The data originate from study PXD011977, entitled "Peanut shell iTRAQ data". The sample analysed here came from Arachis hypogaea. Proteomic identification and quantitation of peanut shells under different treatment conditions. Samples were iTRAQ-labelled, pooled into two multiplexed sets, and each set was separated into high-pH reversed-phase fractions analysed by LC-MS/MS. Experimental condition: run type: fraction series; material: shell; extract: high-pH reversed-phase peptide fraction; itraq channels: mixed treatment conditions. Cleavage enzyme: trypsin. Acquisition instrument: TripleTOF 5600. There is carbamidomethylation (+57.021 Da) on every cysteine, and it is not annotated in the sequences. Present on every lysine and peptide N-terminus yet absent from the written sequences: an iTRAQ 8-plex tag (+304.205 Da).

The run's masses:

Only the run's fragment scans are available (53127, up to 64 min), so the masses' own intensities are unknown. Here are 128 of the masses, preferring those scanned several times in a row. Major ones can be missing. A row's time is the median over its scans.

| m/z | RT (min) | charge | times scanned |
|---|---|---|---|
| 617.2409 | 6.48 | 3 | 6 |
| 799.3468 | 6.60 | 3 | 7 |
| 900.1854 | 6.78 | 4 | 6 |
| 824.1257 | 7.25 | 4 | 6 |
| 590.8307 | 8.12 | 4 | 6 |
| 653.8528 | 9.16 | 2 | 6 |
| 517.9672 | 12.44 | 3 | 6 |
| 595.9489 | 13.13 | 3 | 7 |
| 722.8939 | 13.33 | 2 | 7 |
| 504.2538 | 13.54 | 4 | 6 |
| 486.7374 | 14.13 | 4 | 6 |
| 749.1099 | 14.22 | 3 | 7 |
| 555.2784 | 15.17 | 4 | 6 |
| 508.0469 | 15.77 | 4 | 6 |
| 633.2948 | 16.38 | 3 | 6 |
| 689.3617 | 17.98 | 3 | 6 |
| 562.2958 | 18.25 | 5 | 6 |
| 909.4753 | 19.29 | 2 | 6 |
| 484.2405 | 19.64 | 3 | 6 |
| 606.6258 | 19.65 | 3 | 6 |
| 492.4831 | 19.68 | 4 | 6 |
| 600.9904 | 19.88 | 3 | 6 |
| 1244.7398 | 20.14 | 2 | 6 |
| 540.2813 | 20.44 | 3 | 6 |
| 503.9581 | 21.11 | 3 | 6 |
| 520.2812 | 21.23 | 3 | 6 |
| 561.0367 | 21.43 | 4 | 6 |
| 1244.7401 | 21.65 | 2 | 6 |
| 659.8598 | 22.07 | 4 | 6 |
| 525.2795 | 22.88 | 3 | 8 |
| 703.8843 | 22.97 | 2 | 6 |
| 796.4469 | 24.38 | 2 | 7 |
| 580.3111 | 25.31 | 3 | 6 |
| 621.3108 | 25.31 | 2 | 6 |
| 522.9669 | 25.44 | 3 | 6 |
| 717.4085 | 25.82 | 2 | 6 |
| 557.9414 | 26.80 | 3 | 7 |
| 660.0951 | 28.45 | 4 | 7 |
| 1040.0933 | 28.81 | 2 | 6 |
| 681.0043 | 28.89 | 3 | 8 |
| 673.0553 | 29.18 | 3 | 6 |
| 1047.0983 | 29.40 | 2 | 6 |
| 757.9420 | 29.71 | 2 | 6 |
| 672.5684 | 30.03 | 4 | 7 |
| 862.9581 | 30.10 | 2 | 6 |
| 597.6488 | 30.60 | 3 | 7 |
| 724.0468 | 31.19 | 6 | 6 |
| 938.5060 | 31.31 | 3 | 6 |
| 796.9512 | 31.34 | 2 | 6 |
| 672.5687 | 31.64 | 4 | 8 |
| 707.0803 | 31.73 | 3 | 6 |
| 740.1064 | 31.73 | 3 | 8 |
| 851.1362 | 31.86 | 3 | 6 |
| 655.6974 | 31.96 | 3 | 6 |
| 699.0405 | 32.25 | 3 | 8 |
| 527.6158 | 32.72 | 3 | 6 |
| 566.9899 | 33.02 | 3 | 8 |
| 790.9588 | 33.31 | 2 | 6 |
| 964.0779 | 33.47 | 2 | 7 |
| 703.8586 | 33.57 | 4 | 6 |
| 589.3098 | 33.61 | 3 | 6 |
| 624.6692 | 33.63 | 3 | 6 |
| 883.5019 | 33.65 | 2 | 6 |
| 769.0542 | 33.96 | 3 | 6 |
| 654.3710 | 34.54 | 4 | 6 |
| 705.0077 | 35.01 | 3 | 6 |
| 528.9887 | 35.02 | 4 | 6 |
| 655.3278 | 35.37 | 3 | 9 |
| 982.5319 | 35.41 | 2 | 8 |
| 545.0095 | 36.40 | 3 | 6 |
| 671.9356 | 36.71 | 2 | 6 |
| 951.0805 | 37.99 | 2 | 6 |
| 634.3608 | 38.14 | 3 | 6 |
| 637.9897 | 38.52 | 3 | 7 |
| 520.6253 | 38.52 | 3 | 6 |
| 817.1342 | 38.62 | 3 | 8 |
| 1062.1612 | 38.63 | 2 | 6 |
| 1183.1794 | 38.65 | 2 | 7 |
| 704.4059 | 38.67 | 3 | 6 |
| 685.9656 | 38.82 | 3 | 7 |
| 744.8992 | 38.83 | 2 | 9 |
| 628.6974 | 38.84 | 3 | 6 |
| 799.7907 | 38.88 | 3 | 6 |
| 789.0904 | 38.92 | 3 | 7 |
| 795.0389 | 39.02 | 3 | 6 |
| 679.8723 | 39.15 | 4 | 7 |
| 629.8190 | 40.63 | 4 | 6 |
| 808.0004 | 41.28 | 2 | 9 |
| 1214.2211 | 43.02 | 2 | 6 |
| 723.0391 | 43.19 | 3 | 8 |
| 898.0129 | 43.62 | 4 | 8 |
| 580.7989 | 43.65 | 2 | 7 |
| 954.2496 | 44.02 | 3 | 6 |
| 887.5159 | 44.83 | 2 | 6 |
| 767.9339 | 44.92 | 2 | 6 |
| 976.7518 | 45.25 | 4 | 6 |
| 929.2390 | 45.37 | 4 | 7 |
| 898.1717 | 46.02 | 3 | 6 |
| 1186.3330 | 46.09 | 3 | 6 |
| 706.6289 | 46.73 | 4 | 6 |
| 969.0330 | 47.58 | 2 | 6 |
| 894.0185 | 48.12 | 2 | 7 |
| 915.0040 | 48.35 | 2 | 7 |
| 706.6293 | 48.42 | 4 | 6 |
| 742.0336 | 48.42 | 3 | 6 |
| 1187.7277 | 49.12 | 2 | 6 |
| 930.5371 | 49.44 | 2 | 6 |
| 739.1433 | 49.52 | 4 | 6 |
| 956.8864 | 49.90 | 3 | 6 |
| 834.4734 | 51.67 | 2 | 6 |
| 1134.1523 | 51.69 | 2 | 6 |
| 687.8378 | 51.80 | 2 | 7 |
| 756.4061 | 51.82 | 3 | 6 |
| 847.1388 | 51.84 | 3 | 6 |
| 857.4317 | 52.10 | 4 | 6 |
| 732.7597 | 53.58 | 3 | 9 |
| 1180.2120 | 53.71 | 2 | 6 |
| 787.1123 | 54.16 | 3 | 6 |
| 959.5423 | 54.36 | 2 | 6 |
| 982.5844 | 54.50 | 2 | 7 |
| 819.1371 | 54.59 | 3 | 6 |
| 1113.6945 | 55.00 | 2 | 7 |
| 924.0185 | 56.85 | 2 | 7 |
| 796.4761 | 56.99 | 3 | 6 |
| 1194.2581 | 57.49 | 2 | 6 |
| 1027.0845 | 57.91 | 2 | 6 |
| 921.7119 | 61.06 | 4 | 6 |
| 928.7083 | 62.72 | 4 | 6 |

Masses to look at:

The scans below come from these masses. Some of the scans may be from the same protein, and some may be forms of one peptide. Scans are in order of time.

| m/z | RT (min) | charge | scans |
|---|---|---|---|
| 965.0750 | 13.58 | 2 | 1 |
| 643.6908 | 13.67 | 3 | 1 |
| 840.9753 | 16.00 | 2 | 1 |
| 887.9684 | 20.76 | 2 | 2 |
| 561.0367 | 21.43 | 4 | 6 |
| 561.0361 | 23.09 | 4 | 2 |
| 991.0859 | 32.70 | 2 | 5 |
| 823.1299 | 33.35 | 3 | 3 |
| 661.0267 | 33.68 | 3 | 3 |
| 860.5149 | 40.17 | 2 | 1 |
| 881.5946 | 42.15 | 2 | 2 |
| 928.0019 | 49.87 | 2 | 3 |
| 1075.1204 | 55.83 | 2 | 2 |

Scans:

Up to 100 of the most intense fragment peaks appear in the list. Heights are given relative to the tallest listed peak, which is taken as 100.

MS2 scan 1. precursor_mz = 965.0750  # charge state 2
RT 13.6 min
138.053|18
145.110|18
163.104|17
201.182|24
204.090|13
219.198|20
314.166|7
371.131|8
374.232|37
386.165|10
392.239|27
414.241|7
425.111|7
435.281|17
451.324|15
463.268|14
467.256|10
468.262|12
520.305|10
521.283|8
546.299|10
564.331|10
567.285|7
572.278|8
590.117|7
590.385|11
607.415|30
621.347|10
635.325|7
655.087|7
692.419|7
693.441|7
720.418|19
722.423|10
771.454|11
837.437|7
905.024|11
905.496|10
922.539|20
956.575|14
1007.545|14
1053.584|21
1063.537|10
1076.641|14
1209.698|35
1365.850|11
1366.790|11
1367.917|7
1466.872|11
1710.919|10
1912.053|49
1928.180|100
Interpreted peaks: 451.324 is y1; 607.415 is y2; 1053.584 is y6; 1209.698 is y8; 392.239 is b1; 564.331 is b3; 621.347 is b4; 720.418 is b5; 1007.545 is b8; 590.385 is y2-NH3; 435.281 is a2; 692.419 is a5
Assignment: SATGVGVMLSDRK [confident]
Protein: S-(hydroxymethyl)glutathione dehydrogenase (Ahy_A06g027814, A0A445CPZ0)

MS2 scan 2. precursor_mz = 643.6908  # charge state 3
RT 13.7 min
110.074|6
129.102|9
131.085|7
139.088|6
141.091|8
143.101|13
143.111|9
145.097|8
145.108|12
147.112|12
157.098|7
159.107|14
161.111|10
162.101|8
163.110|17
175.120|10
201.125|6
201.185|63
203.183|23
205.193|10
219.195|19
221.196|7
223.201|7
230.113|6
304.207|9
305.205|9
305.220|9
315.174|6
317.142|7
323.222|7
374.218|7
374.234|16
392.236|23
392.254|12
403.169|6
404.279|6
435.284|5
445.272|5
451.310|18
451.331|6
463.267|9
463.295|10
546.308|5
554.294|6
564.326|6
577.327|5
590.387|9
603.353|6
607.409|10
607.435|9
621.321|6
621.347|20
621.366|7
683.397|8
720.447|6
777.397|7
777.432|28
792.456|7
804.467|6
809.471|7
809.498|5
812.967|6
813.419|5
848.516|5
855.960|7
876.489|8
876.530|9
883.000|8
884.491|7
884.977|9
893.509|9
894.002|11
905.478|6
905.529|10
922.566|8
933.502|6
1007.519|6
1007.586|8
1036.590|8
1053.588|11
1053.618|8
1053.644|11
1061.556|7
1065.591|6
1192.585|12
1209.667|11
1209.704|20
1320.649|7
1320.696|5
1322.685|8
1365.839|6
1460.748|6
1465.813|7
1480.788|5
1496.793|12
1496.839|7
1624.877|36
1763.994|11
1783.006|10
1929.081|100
The same neutral mass as scan 1, at another charge and at about the same time. The peaks in common include scan 1's b1, b3, b4, y2, y6 and y8.
Interpreted peaks: 451.310 is y1; 607.409 is y2; 304.207 is y2^2+; 809.471 is y4; 922.566 is y5; 1053.588 is y6; 1209.704 is y8; 683.397 is y10^2+; 392.236 is b1; 564.326 is b3; 621.347 is b4; 777.432 is b6; 876.489 is b7; 1322.685 is b11; 590.387 is y2-NH3; 792.456 is y4-NH3; 905.529 is y5-NH3; 1036.590 is y6-NH3; 445.272 is b2-H2O; 546.308 is b3-H2O; 1460.748 is b12-H2O; 435.284 is a2; 1929.081 is p
Assignment: SATGVGVMLSDRK [confident]
Protein: S-(hydroxymethyl)glutathione dehydrogenase (Ahy_A06g027814, A0A445CPZ0)

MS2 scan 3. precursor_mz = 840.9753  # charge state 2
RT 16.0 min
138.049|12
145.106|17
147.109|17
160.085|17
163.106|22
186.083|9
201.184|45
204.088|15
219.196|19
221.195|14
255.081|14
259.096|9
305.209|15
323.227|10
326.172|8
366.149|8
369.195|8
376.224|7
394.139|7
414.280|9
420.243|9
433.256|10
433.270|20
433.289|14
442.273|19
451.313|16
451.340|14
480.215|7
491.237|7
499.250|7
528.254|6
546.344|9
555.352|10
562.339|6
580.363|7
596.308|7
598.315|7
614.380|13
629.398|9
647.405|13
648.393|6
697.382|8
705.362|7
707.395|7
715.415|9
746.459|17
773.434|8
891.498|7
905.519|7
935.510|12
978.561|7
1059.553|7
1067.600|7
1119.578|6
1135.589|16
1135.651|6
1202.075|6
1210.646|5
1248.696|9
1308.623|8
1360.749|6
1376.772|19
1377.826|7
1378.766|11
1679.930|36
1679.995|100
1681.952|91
Interpreted peaks: 451.313 is y1; 614.380 is y2; 935.510 is y5; 1135.651 is y7; 1248.696 is y8; 433.270 is b1; 546.344 is b2; 647.405 is b3; 746.459 is b4; 1067.600 is b7; 629.398 is b3-H2O; 978.561 is b6-H2O; 305.209 is whole tag
Assignment: QITVSYAYK [fairly confident]
Protein: RRM domain-containing protein (Ahy_A09g045031, A0A445BLD0)

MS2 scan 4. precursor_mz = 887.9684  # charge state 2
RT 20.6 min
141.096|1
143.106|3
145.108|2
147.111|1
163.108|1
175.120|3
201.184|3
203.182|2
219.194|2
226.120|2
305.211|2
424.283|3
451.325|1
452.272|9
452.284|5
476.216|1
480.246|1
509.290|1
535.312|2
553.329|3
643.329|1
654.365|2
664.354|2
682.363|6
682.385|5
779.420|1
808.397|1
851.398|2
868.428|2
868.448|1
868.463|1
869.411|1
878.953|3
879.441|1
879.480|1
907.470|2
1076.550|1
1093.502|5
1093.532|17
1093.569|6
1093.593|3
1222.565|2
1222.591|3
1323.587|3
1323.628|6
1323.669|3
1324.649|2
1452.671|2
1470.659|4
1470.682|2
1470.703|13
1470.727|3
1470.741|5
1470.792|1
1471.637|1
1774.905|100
Interpreted peaks: 175.120 is y1; 643.329 is y5; 868.428 is y7; 1093.532 is y9; 1222.591 is y10; 1323.628 is y11; 452.284 is b1; 553.329 is b2; 682.363 is b3; 779.420 is b4; 907.470 is b5; 851.398 is y7-NH3; 535.312 is b2-H2O; 664.354 is b3-H2O; 424.283 is a1; 654.365 is a3; 879.480 is a5; 878.953 is p-H2O^2+; 879.441 is p-NH3^2+; 1774.905 is p; 476.216 is int PQYS; 305.211 is whole tag
Assignment: FTEPQPQYSAFR [confident]
Protein: Purple acid phosphatase (Ahy_A01g001269, A0A445EMV2)

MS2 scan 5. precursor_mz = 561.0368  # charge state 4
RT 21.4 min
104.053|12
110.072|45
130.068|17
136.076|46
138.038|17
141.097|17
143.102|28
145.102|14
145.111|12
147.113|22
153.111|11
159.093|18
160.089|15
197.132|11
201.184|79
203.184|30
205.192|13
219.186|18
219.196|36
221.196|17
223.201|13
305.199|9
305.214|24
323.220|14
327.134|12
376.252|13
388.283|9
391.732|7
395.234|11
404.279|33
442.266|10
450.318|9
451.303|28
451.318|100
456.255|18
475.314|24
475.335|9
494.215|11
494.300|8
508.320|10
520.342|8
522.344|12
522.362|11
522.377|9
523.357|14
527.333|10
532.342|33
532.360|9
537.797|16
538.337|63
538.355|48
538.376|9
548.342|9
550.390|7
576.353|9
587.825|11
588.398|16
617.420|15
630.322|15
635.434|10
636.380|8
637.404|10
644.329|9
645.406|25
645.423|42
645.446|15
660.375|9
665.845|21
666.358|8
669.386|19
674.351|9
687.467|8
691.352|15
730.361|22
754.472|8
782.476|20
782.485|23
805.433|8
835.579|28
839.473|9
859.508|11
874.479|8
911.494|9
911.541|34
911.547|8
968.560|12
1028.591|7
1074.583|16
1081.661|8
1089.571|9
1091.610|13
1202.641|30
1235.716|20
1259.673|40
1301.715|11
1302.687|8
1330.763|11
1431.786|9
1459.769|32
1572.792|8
Interpreted peaks: 451.318 is y1; 538.355 is y2; 669.386 is y3; 1202.641 is y8; 1259.673 is y9; 630.322 is y9^2+; 665.845 is y10^2+; 376.252 is b1; 532.342 is b2; 644.329 is b9^2+; 1572.792 is b12; 520.342 is y2-H2O; 104.053 is Imm-M; 305.214 is whole tag
Assignment: ARM(+15.99)TMAGFTSTPMSK [tentative]; ARMTM(+15.99)AGFTSTPMSK [tentative]
Positional isomers that this scan does not fully resolve.
Protein: Uncharacterized protein (Ahy_A08g038132, A0A445BSP5)

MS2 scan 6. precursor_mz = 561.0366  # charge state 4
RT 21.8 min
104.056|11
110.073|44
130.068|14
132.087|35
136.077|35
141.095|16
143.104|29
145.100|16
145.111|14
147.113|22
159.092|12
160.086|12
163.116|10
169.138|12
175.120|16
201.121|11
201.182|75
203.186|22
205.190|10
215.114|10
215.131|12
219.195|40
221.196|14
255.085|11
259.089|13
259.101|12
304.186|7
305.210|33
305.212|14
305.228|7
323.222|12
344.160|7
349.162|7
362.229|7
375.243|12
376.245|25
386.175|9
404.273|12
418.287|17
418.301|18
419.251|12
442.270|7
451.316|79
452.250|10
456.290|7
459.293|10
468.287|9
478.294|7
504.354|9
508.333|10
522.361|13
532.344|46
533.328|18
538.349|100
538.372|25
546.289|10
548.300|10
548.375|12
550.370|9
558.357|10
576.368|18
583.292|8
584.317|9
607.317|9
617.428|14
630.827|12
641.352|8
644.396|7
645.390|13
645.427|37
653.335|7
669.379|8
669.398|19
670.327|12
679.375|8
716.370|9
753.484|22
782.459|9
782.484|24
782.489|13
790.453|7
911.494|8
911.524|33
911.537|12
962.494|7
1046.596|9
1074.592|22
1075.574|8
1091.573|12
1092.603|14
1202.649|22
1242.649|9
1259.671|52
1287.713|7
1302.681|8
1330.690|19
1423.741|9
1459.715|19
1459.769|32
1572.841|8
Interpreted peaks: 451.316 is y1; 538.349 is y2; 669.398 is y3; 1202.649 is y8; 1259.671 is y9; 1330.690 is y10; 376.245 is b1; 532.344 is b2; 679.375 is b3; 1242.649 is y9-NH3; 504.354 is a2; 305.210 is whole tag
Assignment: ARM(+15.99)TMAGFTSTPMSK [tentative]; ARMTM(+15.99)AGFTSTPMSK [doubtful]; ARMTMAGFTSTPM(+15.99)SK [doubtful]
Positional isomers that this scan does not fully resolve.
Protein: Uncharacterized protein (Ahy_A08g038132, A0A445BSP5)

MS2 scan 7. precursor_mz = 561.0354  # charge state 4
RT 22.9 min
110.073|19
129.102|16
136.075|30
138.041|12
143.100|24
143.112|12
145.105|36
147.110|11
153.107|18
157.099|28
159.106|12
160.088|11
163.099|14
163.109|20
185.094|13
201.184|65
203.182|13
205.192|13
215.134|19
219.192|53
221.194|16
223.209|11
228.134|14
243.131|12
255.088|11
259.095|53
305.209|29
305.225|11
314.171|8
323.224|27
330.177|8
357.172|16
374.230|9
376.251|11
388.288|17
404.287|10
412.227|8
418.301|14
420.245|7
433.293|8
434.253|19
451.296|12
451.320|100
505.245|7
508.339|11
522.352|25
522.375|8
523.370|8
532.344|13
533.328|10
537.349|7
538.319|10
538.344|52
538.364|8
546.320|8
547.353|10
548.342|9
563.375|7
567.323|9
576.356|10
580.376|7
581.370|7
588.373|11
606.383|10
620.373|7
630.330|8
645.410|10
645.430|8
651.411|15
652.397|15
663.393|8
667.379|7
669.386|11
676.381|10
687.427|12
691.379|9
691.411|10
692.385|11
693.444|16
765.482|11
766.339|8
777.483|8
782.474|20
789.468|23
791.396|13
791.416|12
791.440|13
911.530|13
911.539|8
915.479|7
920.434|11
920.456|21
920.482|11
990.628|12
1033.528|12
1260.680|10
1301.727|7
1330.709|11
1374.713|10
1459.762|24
Interpreted peaks: 451.320 is y1; 538.344 is y2; 669.386 is y3; 434.253 is y5^2+; 630.330 is y9^2+; 1330.709 is y10; 376.251 is b1; 532.344 is b2; 663.393 is b3
Assignment: ARMTM(+15.99)AGFTSTPMSK [leaning]; ARM(+15.99)TMAGFTSTPMSK [doubtful]; ARMTMAGFTSTPM(+15.99)SK [doubtful]
Positional isomers that this scan does not fully resolve.
Protein: Uncharacterized protein (Ahy_A08g038132, A0A445BSP5)

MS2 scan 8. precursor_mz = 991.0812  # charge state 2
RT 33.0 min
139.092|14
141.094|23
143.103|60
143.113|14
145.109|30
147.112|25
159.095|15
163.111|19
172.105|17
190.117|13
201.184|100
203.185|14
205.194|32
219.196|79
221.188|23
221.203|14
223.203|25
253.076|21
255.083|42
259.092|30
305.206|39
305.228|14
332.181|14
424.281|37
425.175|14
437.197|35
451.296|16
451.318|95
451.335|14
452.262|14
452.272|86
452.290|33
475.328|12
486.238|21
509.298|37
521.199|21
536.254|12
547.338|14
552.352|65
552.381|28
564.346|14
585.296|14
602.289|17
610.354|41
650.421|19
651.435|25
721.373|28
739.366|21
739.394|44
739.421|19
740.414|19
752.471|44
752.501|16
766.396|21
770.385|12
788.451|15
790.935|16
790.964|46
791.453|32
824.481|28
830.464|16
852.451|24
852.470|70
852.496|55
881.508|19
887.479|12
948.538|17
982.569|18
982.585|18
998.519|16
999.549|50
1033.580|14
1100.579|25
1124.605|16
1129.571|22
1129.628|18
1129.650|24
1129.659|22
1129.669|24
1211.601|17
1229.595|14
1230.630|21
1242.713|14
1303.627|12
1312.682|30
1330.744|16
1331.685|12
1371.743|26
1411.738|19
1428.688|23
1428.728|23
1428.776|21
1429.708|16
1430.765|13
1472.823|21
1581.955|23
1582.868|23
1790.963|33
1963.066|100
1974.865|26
Interpreted peaks: 451.318 is y1; 552.352 is y2; 651.435 is y3; 752.471 is y4; 881.508 is y5; 982.569 is y6; 1129.650 is y7; 1242.713 is y8; 1371.743 is y9; 1472.823 is y10; 452.272 is b1; 509.298 is b2; 610.354 is b3; 739.394 is b4; 852.470 is b5; 999.549 is b6; 1100.579 is b7; 721.373 is b4-H2O; 1211.601 is b8-H2O; 1312.682 is b9-H2O; 1411.738 is b10-H2O; 424.281 is a1; 824.481 is a5
Assignment: FGTEIFTETVTK [confident]
Protein: Thioredoxin reductase (Ahy_Scaffold1g107240, A0A444WV29)

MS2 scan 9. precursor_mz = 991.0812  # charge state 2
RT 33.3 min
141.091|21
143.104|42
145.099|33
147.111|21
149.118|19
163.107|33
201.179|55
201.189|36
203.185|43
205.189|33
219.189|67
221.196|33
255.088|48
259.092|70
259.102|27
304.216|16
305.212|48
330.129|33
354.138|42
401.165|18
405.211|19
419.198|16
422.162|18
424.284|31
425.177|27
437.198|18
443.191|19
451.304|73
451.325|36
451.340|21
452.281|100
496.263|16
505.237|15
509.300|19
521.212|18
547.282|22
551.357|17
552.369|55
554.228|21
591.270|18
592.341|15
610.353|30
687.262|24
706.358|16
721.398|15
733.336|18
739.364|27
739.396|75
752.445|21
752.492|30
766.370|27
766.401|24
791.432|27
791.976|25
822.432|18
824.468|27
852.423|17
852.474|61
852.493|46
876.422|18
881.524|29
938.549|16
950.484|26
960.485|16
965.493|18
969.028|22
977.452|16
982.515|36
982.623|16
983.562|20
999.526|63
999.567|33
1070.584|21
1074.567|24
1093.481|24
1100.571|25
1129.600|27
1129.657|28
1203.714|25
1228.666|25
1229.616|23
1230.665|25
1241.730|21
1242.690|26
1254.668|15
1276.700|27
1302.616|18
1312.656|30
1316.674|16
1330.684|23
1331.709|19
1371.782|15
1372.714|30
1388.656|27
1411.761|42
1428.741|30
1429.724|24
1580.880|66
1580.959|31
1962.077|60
Same precursor as scan 8 and at about the same time. Recurring here: that scan's b2, b3, b4, b5, b6, y1, y5 and y7.
Interpreted peaks: 451.325 is y1; 552.369 is y2; 752.492 is y4; 881.524 is y5; 1129.657 is y7; 1371.782 is y9; 452.281 is b1; 509.300 is b2; 610.353 is b3; 739.396 is b4; 852.474 is b5; 999.526 is b6; 1229.616 is b8; 1330.684 is b9; 1429.724 is b10; 592.341 is b3-H2O; 1312.656 is b9-H2O; 1411.761 is b10-H2O; 424.284 is a1; 305.212 is whole tag
Assignment: FGTEIFTETVTK [confident]
Protein: Thioredoxin reductase (Ahy_Scaffold1g107240, A0A444WV29)

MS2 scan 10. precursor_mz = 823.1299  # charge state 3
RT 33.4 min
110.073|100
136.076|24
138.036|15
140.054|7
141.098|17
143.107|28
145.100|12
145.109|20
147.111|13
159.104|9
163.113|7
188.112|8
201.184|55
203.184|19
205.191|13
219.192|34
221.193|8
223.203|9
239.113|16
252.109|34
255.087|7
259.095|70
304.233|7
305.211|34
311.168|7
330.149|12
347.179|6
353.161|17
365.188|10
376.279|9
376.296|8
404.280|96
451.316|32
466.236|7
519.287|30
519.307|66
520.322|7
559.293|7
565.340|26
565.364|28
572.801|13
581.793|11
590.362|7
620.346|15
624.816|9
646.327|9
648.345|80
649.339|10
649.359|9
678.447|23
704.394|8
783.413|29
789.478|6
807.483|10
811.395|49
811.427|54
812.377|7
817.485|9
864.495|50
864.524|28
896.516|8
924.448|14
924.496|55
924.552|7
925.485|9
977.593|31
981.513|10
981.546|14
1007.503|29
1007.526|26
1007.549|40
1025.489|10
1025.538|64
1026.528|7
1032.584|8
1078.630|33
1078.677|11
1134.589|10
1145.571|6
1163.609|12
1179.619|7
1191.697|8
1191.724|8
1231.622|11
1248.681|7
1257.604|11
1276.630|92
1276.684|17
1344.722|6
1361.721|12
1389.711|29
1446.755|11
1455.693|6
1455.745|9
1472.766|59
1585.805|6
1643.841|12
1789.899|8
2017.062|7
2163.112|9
Interpreted peaks: 451.316 is y1; 565.364 is y2; 678.447 is y3; 807.483 is y4; 864.495 is y5; 977.593 is y6; 1078.630 is y7; 1191.724 is y8; 404.280 is b1; 519.307 is b2; 648.345 is b3; 811.427 is b4; 924.496 is b5; 1025.538 is b6; 1276.630 is b8; 1389.711 is b9; 1789.899 is b13; 2017.062 is b15; 789.478 is y4-H2O; 1007.526 is b6-H2O; 572.801 is b7-H2O^2+; 1472.766 is b10-H2O; 1643.841 is b12-NH3; 376.279 is a1; 620.346 is a3; 783.413 is a4; 239.113 is int TH; 252.109 is int HN; 110.073 is Imm-H; 136.076 is Imm-Y; 305.211 is whole tag
Assignment: VDEYITHNLTLGEINK [confident]
Protein: S-(hydroxymethyl)glutathione dehydrogenase (Ahy_A06g027814, A0A445CPZ0)

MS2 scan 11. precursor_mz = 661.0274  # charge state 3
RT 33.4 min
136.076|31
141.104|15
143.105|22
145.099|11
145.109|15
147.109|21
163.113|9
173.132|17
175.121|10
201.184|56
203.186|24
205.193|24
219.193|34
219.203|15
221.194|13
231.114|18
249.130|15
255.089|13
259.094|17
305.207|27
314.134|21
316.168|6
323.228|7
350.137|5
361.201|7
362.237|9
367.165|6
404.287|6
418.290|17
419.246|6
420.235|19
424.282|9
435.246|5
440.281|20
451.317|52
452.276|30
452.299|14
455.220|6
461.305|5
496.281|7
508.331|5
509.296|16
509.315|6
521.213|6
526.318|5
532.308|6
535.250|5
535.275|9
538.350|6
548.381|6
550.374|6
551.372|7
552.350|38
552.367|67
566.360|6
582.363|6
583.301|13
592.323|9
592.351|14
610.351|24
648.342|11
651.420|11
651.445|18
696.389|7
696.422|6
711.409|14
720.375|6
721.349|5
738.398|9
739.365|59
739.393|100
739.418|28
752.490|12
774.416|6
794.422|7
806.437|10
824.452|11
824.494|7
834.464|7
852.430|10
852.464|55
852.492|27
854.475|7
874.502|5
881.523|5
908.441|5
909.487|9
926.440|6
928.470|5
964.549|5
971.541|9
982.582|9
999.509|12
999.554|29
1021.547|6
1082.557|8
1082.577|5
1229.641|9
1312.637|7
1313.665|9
The same neutral mass as scan 8, in a different charge state and at about the same time. Recurring here: scan 8's b3, b4, b5, b6, y1, y3, y5 and y6.
Interpreted peaks: 451.317 is y1; 552.367 is y2; 651.445 is y3; 752.490 is y4; 881.523 is y5; 982.582 is y6; 452.276 is b1; 509.296 is b2; 610.351 is b3; 739.393 is b4; 852.464 is b5; 999.554 is b6; 1229.641 is b8; 964.549 is y6-H2O; 592.351 is b3-H2O; 834.464 is b5-H2O; 1082.577 is b7-H2O; 424.282 is a1; 582.363 is a3
Assignment: FGTEIFTETVTK [confident]
Protein: Thioredoxin reductase (Ahy_Scaffold1g107240, A0A444WV29)

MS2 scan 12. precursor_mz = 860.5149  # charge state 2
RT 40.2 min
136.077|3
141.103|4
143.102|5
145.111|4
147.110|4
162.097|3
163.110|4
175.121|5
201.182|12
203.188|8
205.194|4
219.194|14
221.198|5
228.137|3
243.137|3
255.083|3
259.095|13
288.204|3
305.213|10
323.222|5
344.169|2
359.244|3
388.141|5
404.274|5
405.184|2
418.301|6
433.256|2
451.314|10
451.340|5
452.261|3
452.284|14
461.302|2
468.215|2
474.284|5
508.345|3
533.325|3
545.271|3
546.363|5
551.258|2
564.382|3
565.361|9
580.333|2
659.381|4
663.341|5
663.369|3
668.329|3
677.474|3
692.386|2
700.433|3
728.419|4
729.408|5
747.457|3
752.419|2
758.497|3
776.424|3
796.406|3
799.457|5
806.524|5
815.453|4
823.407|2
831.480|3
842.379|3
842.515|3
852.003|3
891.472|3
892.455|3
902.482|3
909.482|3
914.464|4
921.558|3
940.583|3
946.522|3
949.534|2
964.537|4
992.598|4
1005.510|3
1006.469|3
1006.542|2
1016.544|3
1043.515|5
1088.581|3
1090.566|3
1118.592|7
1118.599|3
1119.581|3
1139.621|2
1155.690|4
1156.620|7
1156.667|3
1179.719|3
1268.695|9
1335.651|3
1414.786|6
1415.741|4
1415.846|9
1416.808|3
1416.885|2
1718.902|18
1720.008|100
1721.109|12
Interpreted peaks: 451.314 is y1; 677.474 is y3; 806.524 is y4; 921.558 is y5; 992.598 is y6; 452.284 is b1; 565.361 is b2; 728.419 is b3; 799.457 is b4; 1043.515 is b6; 1156.620 is b7; 700.433 is a3; 852.003 is p-NH3^2+; 1720.008 is p; 136.077 is Imm-Y; 305.213 is whole tag
Assignment: FLYADEILK [fairly confident]
Protein: Glycerol-3-phosphate dehydrogenase [NAD(+)] (Ahy_A03g016046, A0A445E242)

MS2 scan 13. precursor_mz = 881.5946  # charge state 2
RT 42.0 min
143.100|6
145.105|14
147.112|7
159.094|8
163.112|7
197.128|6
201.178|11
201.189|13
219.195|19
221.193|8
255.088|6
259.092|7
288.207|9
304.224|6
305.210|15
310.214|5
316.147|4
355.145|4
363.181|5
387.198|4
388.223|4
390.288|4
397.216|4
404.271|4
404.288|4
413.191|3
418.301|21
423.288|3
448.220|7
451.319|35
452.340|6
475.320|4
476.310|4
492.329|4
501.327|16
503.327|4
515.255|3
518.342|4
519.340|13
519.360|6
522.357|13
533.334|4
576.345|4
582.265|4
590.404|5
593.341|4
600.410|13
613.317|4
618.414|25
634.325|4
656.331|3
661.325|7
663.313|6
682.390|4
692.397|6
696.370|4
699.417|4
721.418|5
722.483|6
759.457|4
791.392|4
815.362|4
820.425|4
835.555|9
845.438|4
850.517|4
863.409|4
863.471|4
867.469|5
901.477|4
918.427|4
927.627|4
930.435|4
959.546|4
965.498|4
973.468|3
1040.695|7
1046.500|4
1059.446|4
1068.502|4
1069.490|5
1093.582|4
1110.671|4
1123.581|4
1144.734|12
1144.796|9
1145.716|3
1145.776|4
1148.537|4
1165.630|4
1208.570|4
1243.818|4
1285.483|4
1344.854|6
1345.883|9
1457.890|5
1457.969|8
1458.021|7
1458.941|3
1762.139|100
Interpreted peaks: 451.319 is y1; 522.357 is y2; 722.483 is y4; 835.555 is y5; 1243.818 is y9; 1344.854 is y10; 418.301 is b1; 519.340 is b2; 618.414 is b3; 927.627 is b6; 1040.695 is b7; 501.327 is b2-H2O; 600.410 is b3-H2O; 310.214 is int PVI; 305.210 is whole tag
Assignment: ITVPVIISLAK [confident]
Protein: Glycerol-3-phosphate dehydrogenase [NAD(+)] (Ahy_A03g016046, A0A445E242)

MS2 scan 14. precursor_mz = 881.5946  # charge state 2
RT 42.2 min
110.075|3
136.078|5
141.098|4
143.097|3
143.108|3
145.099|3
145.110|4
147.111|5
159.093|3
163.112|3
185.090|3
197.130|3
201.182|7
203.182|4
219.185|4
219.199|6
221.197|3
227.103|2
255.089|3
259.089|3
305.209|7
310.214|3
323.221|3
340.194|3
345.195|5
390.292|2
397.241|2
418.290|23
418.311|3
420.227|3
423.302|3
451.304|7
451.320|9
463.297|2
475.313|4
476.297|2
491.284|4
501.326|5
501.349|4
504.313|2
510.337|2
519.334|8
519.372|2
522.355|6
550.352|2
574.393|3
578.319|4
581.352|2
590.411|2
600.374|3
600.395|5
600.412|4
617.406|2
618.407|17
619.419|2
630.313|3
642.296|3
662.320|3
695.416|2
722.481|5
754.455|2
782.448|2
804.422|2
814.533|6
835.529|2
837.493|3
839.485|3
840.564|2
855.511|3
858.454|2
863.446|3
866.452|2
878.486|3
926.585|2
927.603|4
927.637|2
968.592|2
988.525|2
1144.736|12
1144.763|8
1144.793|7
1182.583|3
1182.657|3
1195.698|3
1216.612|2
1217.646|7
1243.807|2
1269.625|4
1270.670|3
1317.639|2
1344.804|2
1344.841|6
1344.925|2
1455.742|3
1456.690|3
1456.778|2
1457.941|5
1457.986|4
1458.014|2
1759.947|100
The same precursor as scan 13 and at about the same time. Recurring here: scan 13's b1, b3, y1, y2, y4 and y9.
Interpreted peaks: 451.320 is y1; 522.355 is y2; 722.481 is y4; 1144.763 is y8; 1243.807 is y9; 418.290 is b1; 618.407 is b3; 814.533 is b5; 927.603 is b6; 501.326 is b2-H2O; 600.395 is b3-H2O; 590.411 is a3
Assignment: ITVPVIISLAK [confident]
Protein: Glycerol-3-phosphate dehydrogenase [NAD(+)] (Ahy_A03g016046, A0A445E242)

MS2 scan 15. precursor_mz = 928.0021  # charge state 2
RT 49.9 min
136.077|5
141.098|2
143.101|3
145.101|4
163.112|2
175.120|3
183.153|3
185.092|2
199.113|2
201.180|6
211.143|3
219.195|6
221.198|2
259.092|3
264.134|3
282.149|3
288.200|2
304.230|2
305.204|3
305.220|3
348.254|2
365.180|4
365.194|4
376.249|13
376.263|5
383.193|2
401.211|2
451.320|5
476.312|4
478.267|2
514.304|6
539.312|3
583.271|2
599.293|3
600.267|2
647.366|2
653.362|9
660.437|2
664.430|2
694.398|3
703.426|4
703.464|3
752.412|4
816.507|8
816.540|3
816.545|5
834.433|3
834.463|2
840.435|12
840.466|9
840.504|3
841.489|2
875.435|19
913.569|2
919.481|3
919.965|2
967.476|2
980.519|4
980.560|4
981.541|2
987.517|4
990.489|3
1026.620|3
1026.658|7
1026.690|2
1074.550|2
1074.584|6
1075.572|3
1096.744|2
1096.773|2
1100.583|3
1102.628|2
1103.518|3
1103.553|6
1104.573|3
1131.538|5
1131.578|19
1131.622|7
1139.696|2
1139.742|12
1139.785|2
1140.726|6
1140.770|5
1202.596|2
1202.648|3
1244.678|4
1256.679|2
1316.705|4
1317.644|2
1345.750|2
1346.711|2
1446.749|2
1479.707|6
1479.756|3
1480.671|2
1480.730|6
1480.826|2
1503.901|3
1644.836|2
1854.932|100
Interpreted peaks: 175.120 is y1; 599.293 is y5; 875.435 is y7; 1103.553 is y9; 1479.707 is y12; 376.249 is b1; 539.312 is b2; 653.362 is b3; 752.412 is b4; 980.519 is b6; 1256.679 is b8; 348.254 is a1; 919.481 is p-NH3^2+; 136.077 is Imm-Y
Assignment: AYNVLDLYYGFGR [confident]
Protein: Thioredoxin domain-containing protein (Ahy_B01g053169, A0A445AR79)

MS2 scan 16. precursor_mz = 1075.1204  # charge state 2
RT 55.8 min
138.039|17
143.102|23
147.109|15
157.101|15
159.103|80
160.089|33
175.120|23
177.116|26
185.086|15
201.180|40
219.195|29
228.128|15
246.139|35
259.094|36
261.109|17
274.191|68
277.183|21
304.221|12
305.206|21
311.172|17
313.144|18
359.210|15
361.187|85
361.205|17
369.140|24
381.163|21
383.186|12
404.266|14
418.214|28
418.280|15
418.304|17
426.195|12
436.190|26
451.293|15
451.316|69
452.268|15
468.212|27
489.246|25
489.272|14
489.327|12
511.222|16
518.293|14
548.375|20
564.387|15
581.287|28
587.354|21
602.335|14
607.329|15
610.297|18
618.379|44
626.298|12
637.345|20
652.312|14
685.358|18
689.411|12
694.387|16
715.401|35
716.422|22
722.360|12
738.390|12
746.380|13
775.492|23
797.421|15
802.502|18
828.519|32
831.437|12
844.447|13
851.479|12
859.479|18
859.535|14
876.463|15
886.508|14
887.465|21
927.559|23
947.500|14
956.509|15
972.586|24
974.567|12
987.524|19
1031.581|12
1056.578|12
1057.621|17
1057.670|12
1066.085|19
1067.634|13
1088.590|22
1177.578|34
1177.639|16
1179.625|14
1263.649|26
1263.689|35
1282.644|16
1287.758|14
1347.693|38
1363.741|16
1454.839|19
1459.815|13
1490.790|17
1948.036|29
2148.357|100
Interpreted peaks: 175.120 is y1; 359.210 is y3; 1177.578 is y10; 1347.693 is y12; 418.304 is b1; 489.327 is b2; 618.379 is b3; 689.411 is b4; 802.502 is b5; 859.535 is b6; 972.586 is b7; 637.345 is y11-NH3^2+; 1066.085 is p-H2O^2+
Assignment: LAEALGLPFEFQAVPSR [fairly confident]
Protein: Uncharacterized protein (Ahy_A08g038132, A0A445BSP5)

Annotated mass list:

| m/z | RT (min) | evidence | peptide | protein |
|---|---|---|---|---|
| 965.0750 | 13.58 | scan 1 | SATGVGVMLSDRK | S-(hydroxymethyl)glutathione dehydrogenase (A0A445CPZ0) |
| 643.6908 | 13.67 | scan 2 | SATGVGVMLSDRK | S-(hydroxymethyl)glutathione dehydrogenase (A0A445CPZ0) |
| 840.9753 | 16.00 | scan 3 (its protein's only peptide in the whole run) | QITVSYAYK | RRM domain-containing protein (A0A445BLD0) (rests on one peptide) |
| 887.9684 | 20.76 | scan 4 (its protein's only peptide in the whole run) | FTEPQPQYSAFR | Purple acid phosphatase (A0A445EMV2) (rests on one peptide) |
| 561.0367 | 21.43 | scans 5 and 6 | ARM(+15.99)TMAGFTSTPMSK (site uncertain) | Uncharacterized protein (A0A445BSP5) |
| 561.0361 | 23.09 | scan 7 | ARMTM(+15.99)AGFTSTPMSK (site uncertain) | Uncharacterized protein (A0A445BSP5) |
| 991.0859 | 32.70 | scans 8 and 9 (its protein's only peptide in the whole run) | FGTEIFTETVTK | Thioredoxin reductase (A0A444WV29) (rests on one peptide) |
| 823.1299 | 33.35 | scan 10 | VDEYITHNLTLGEINK | S-(hydroxymethyl)glutathione dehydrogenase (A0A445CPZ0) |
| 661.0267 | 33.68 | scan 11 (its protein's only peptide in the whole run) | FGTEIFTETVTK | Thioredoxin reductase (A0A444WV29) (rests on one peptide) |
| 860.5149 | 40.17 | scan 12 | FLYADEILK | Glycerol-3-phosphate dehydrogenase [NAD(+)] (A0A445E242) |
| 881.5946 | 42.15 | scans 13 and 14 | ITVPVIISLAK | Glycerol-3-phosphate dehydrogenase [NAD(+)] (A0A445E242) |
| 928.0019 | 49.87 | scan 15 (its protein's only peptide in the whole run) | AYNVLDLYYGFGR | Thioredoxin domain-containing protein (A0A445AR79) (rests on one peptide) |
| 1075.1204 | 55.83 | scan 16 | LAEALGLPFEFQAVPSR | Uncharacterized protein (A0A445BSP5) |

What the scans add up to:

- Scans 1, 2 and 10: 2 peptides of S-(hydroxymethyl)glutathione dehydrogenase (Ahy_A06g027814, A0A445CPZ0). These scans cover residues 118-130 and 345-360 of its 379 residues.
- Scans 5, 6, 7 and 16: 2 peptides of Uncharacterized protein (Ahy_A08g038132, A0A445BSP5). These scans cover residues 415-431 and 563-577 of its 620 residues.
- Scans 12, 13 and 14: 2 peptides of Glycerol-3-phosphate dehydrogenase [NAD(+)] (Ahy_A03g016046, A0A445E242). These scans cover residues 162-170 and 225-235 of its 502 residues.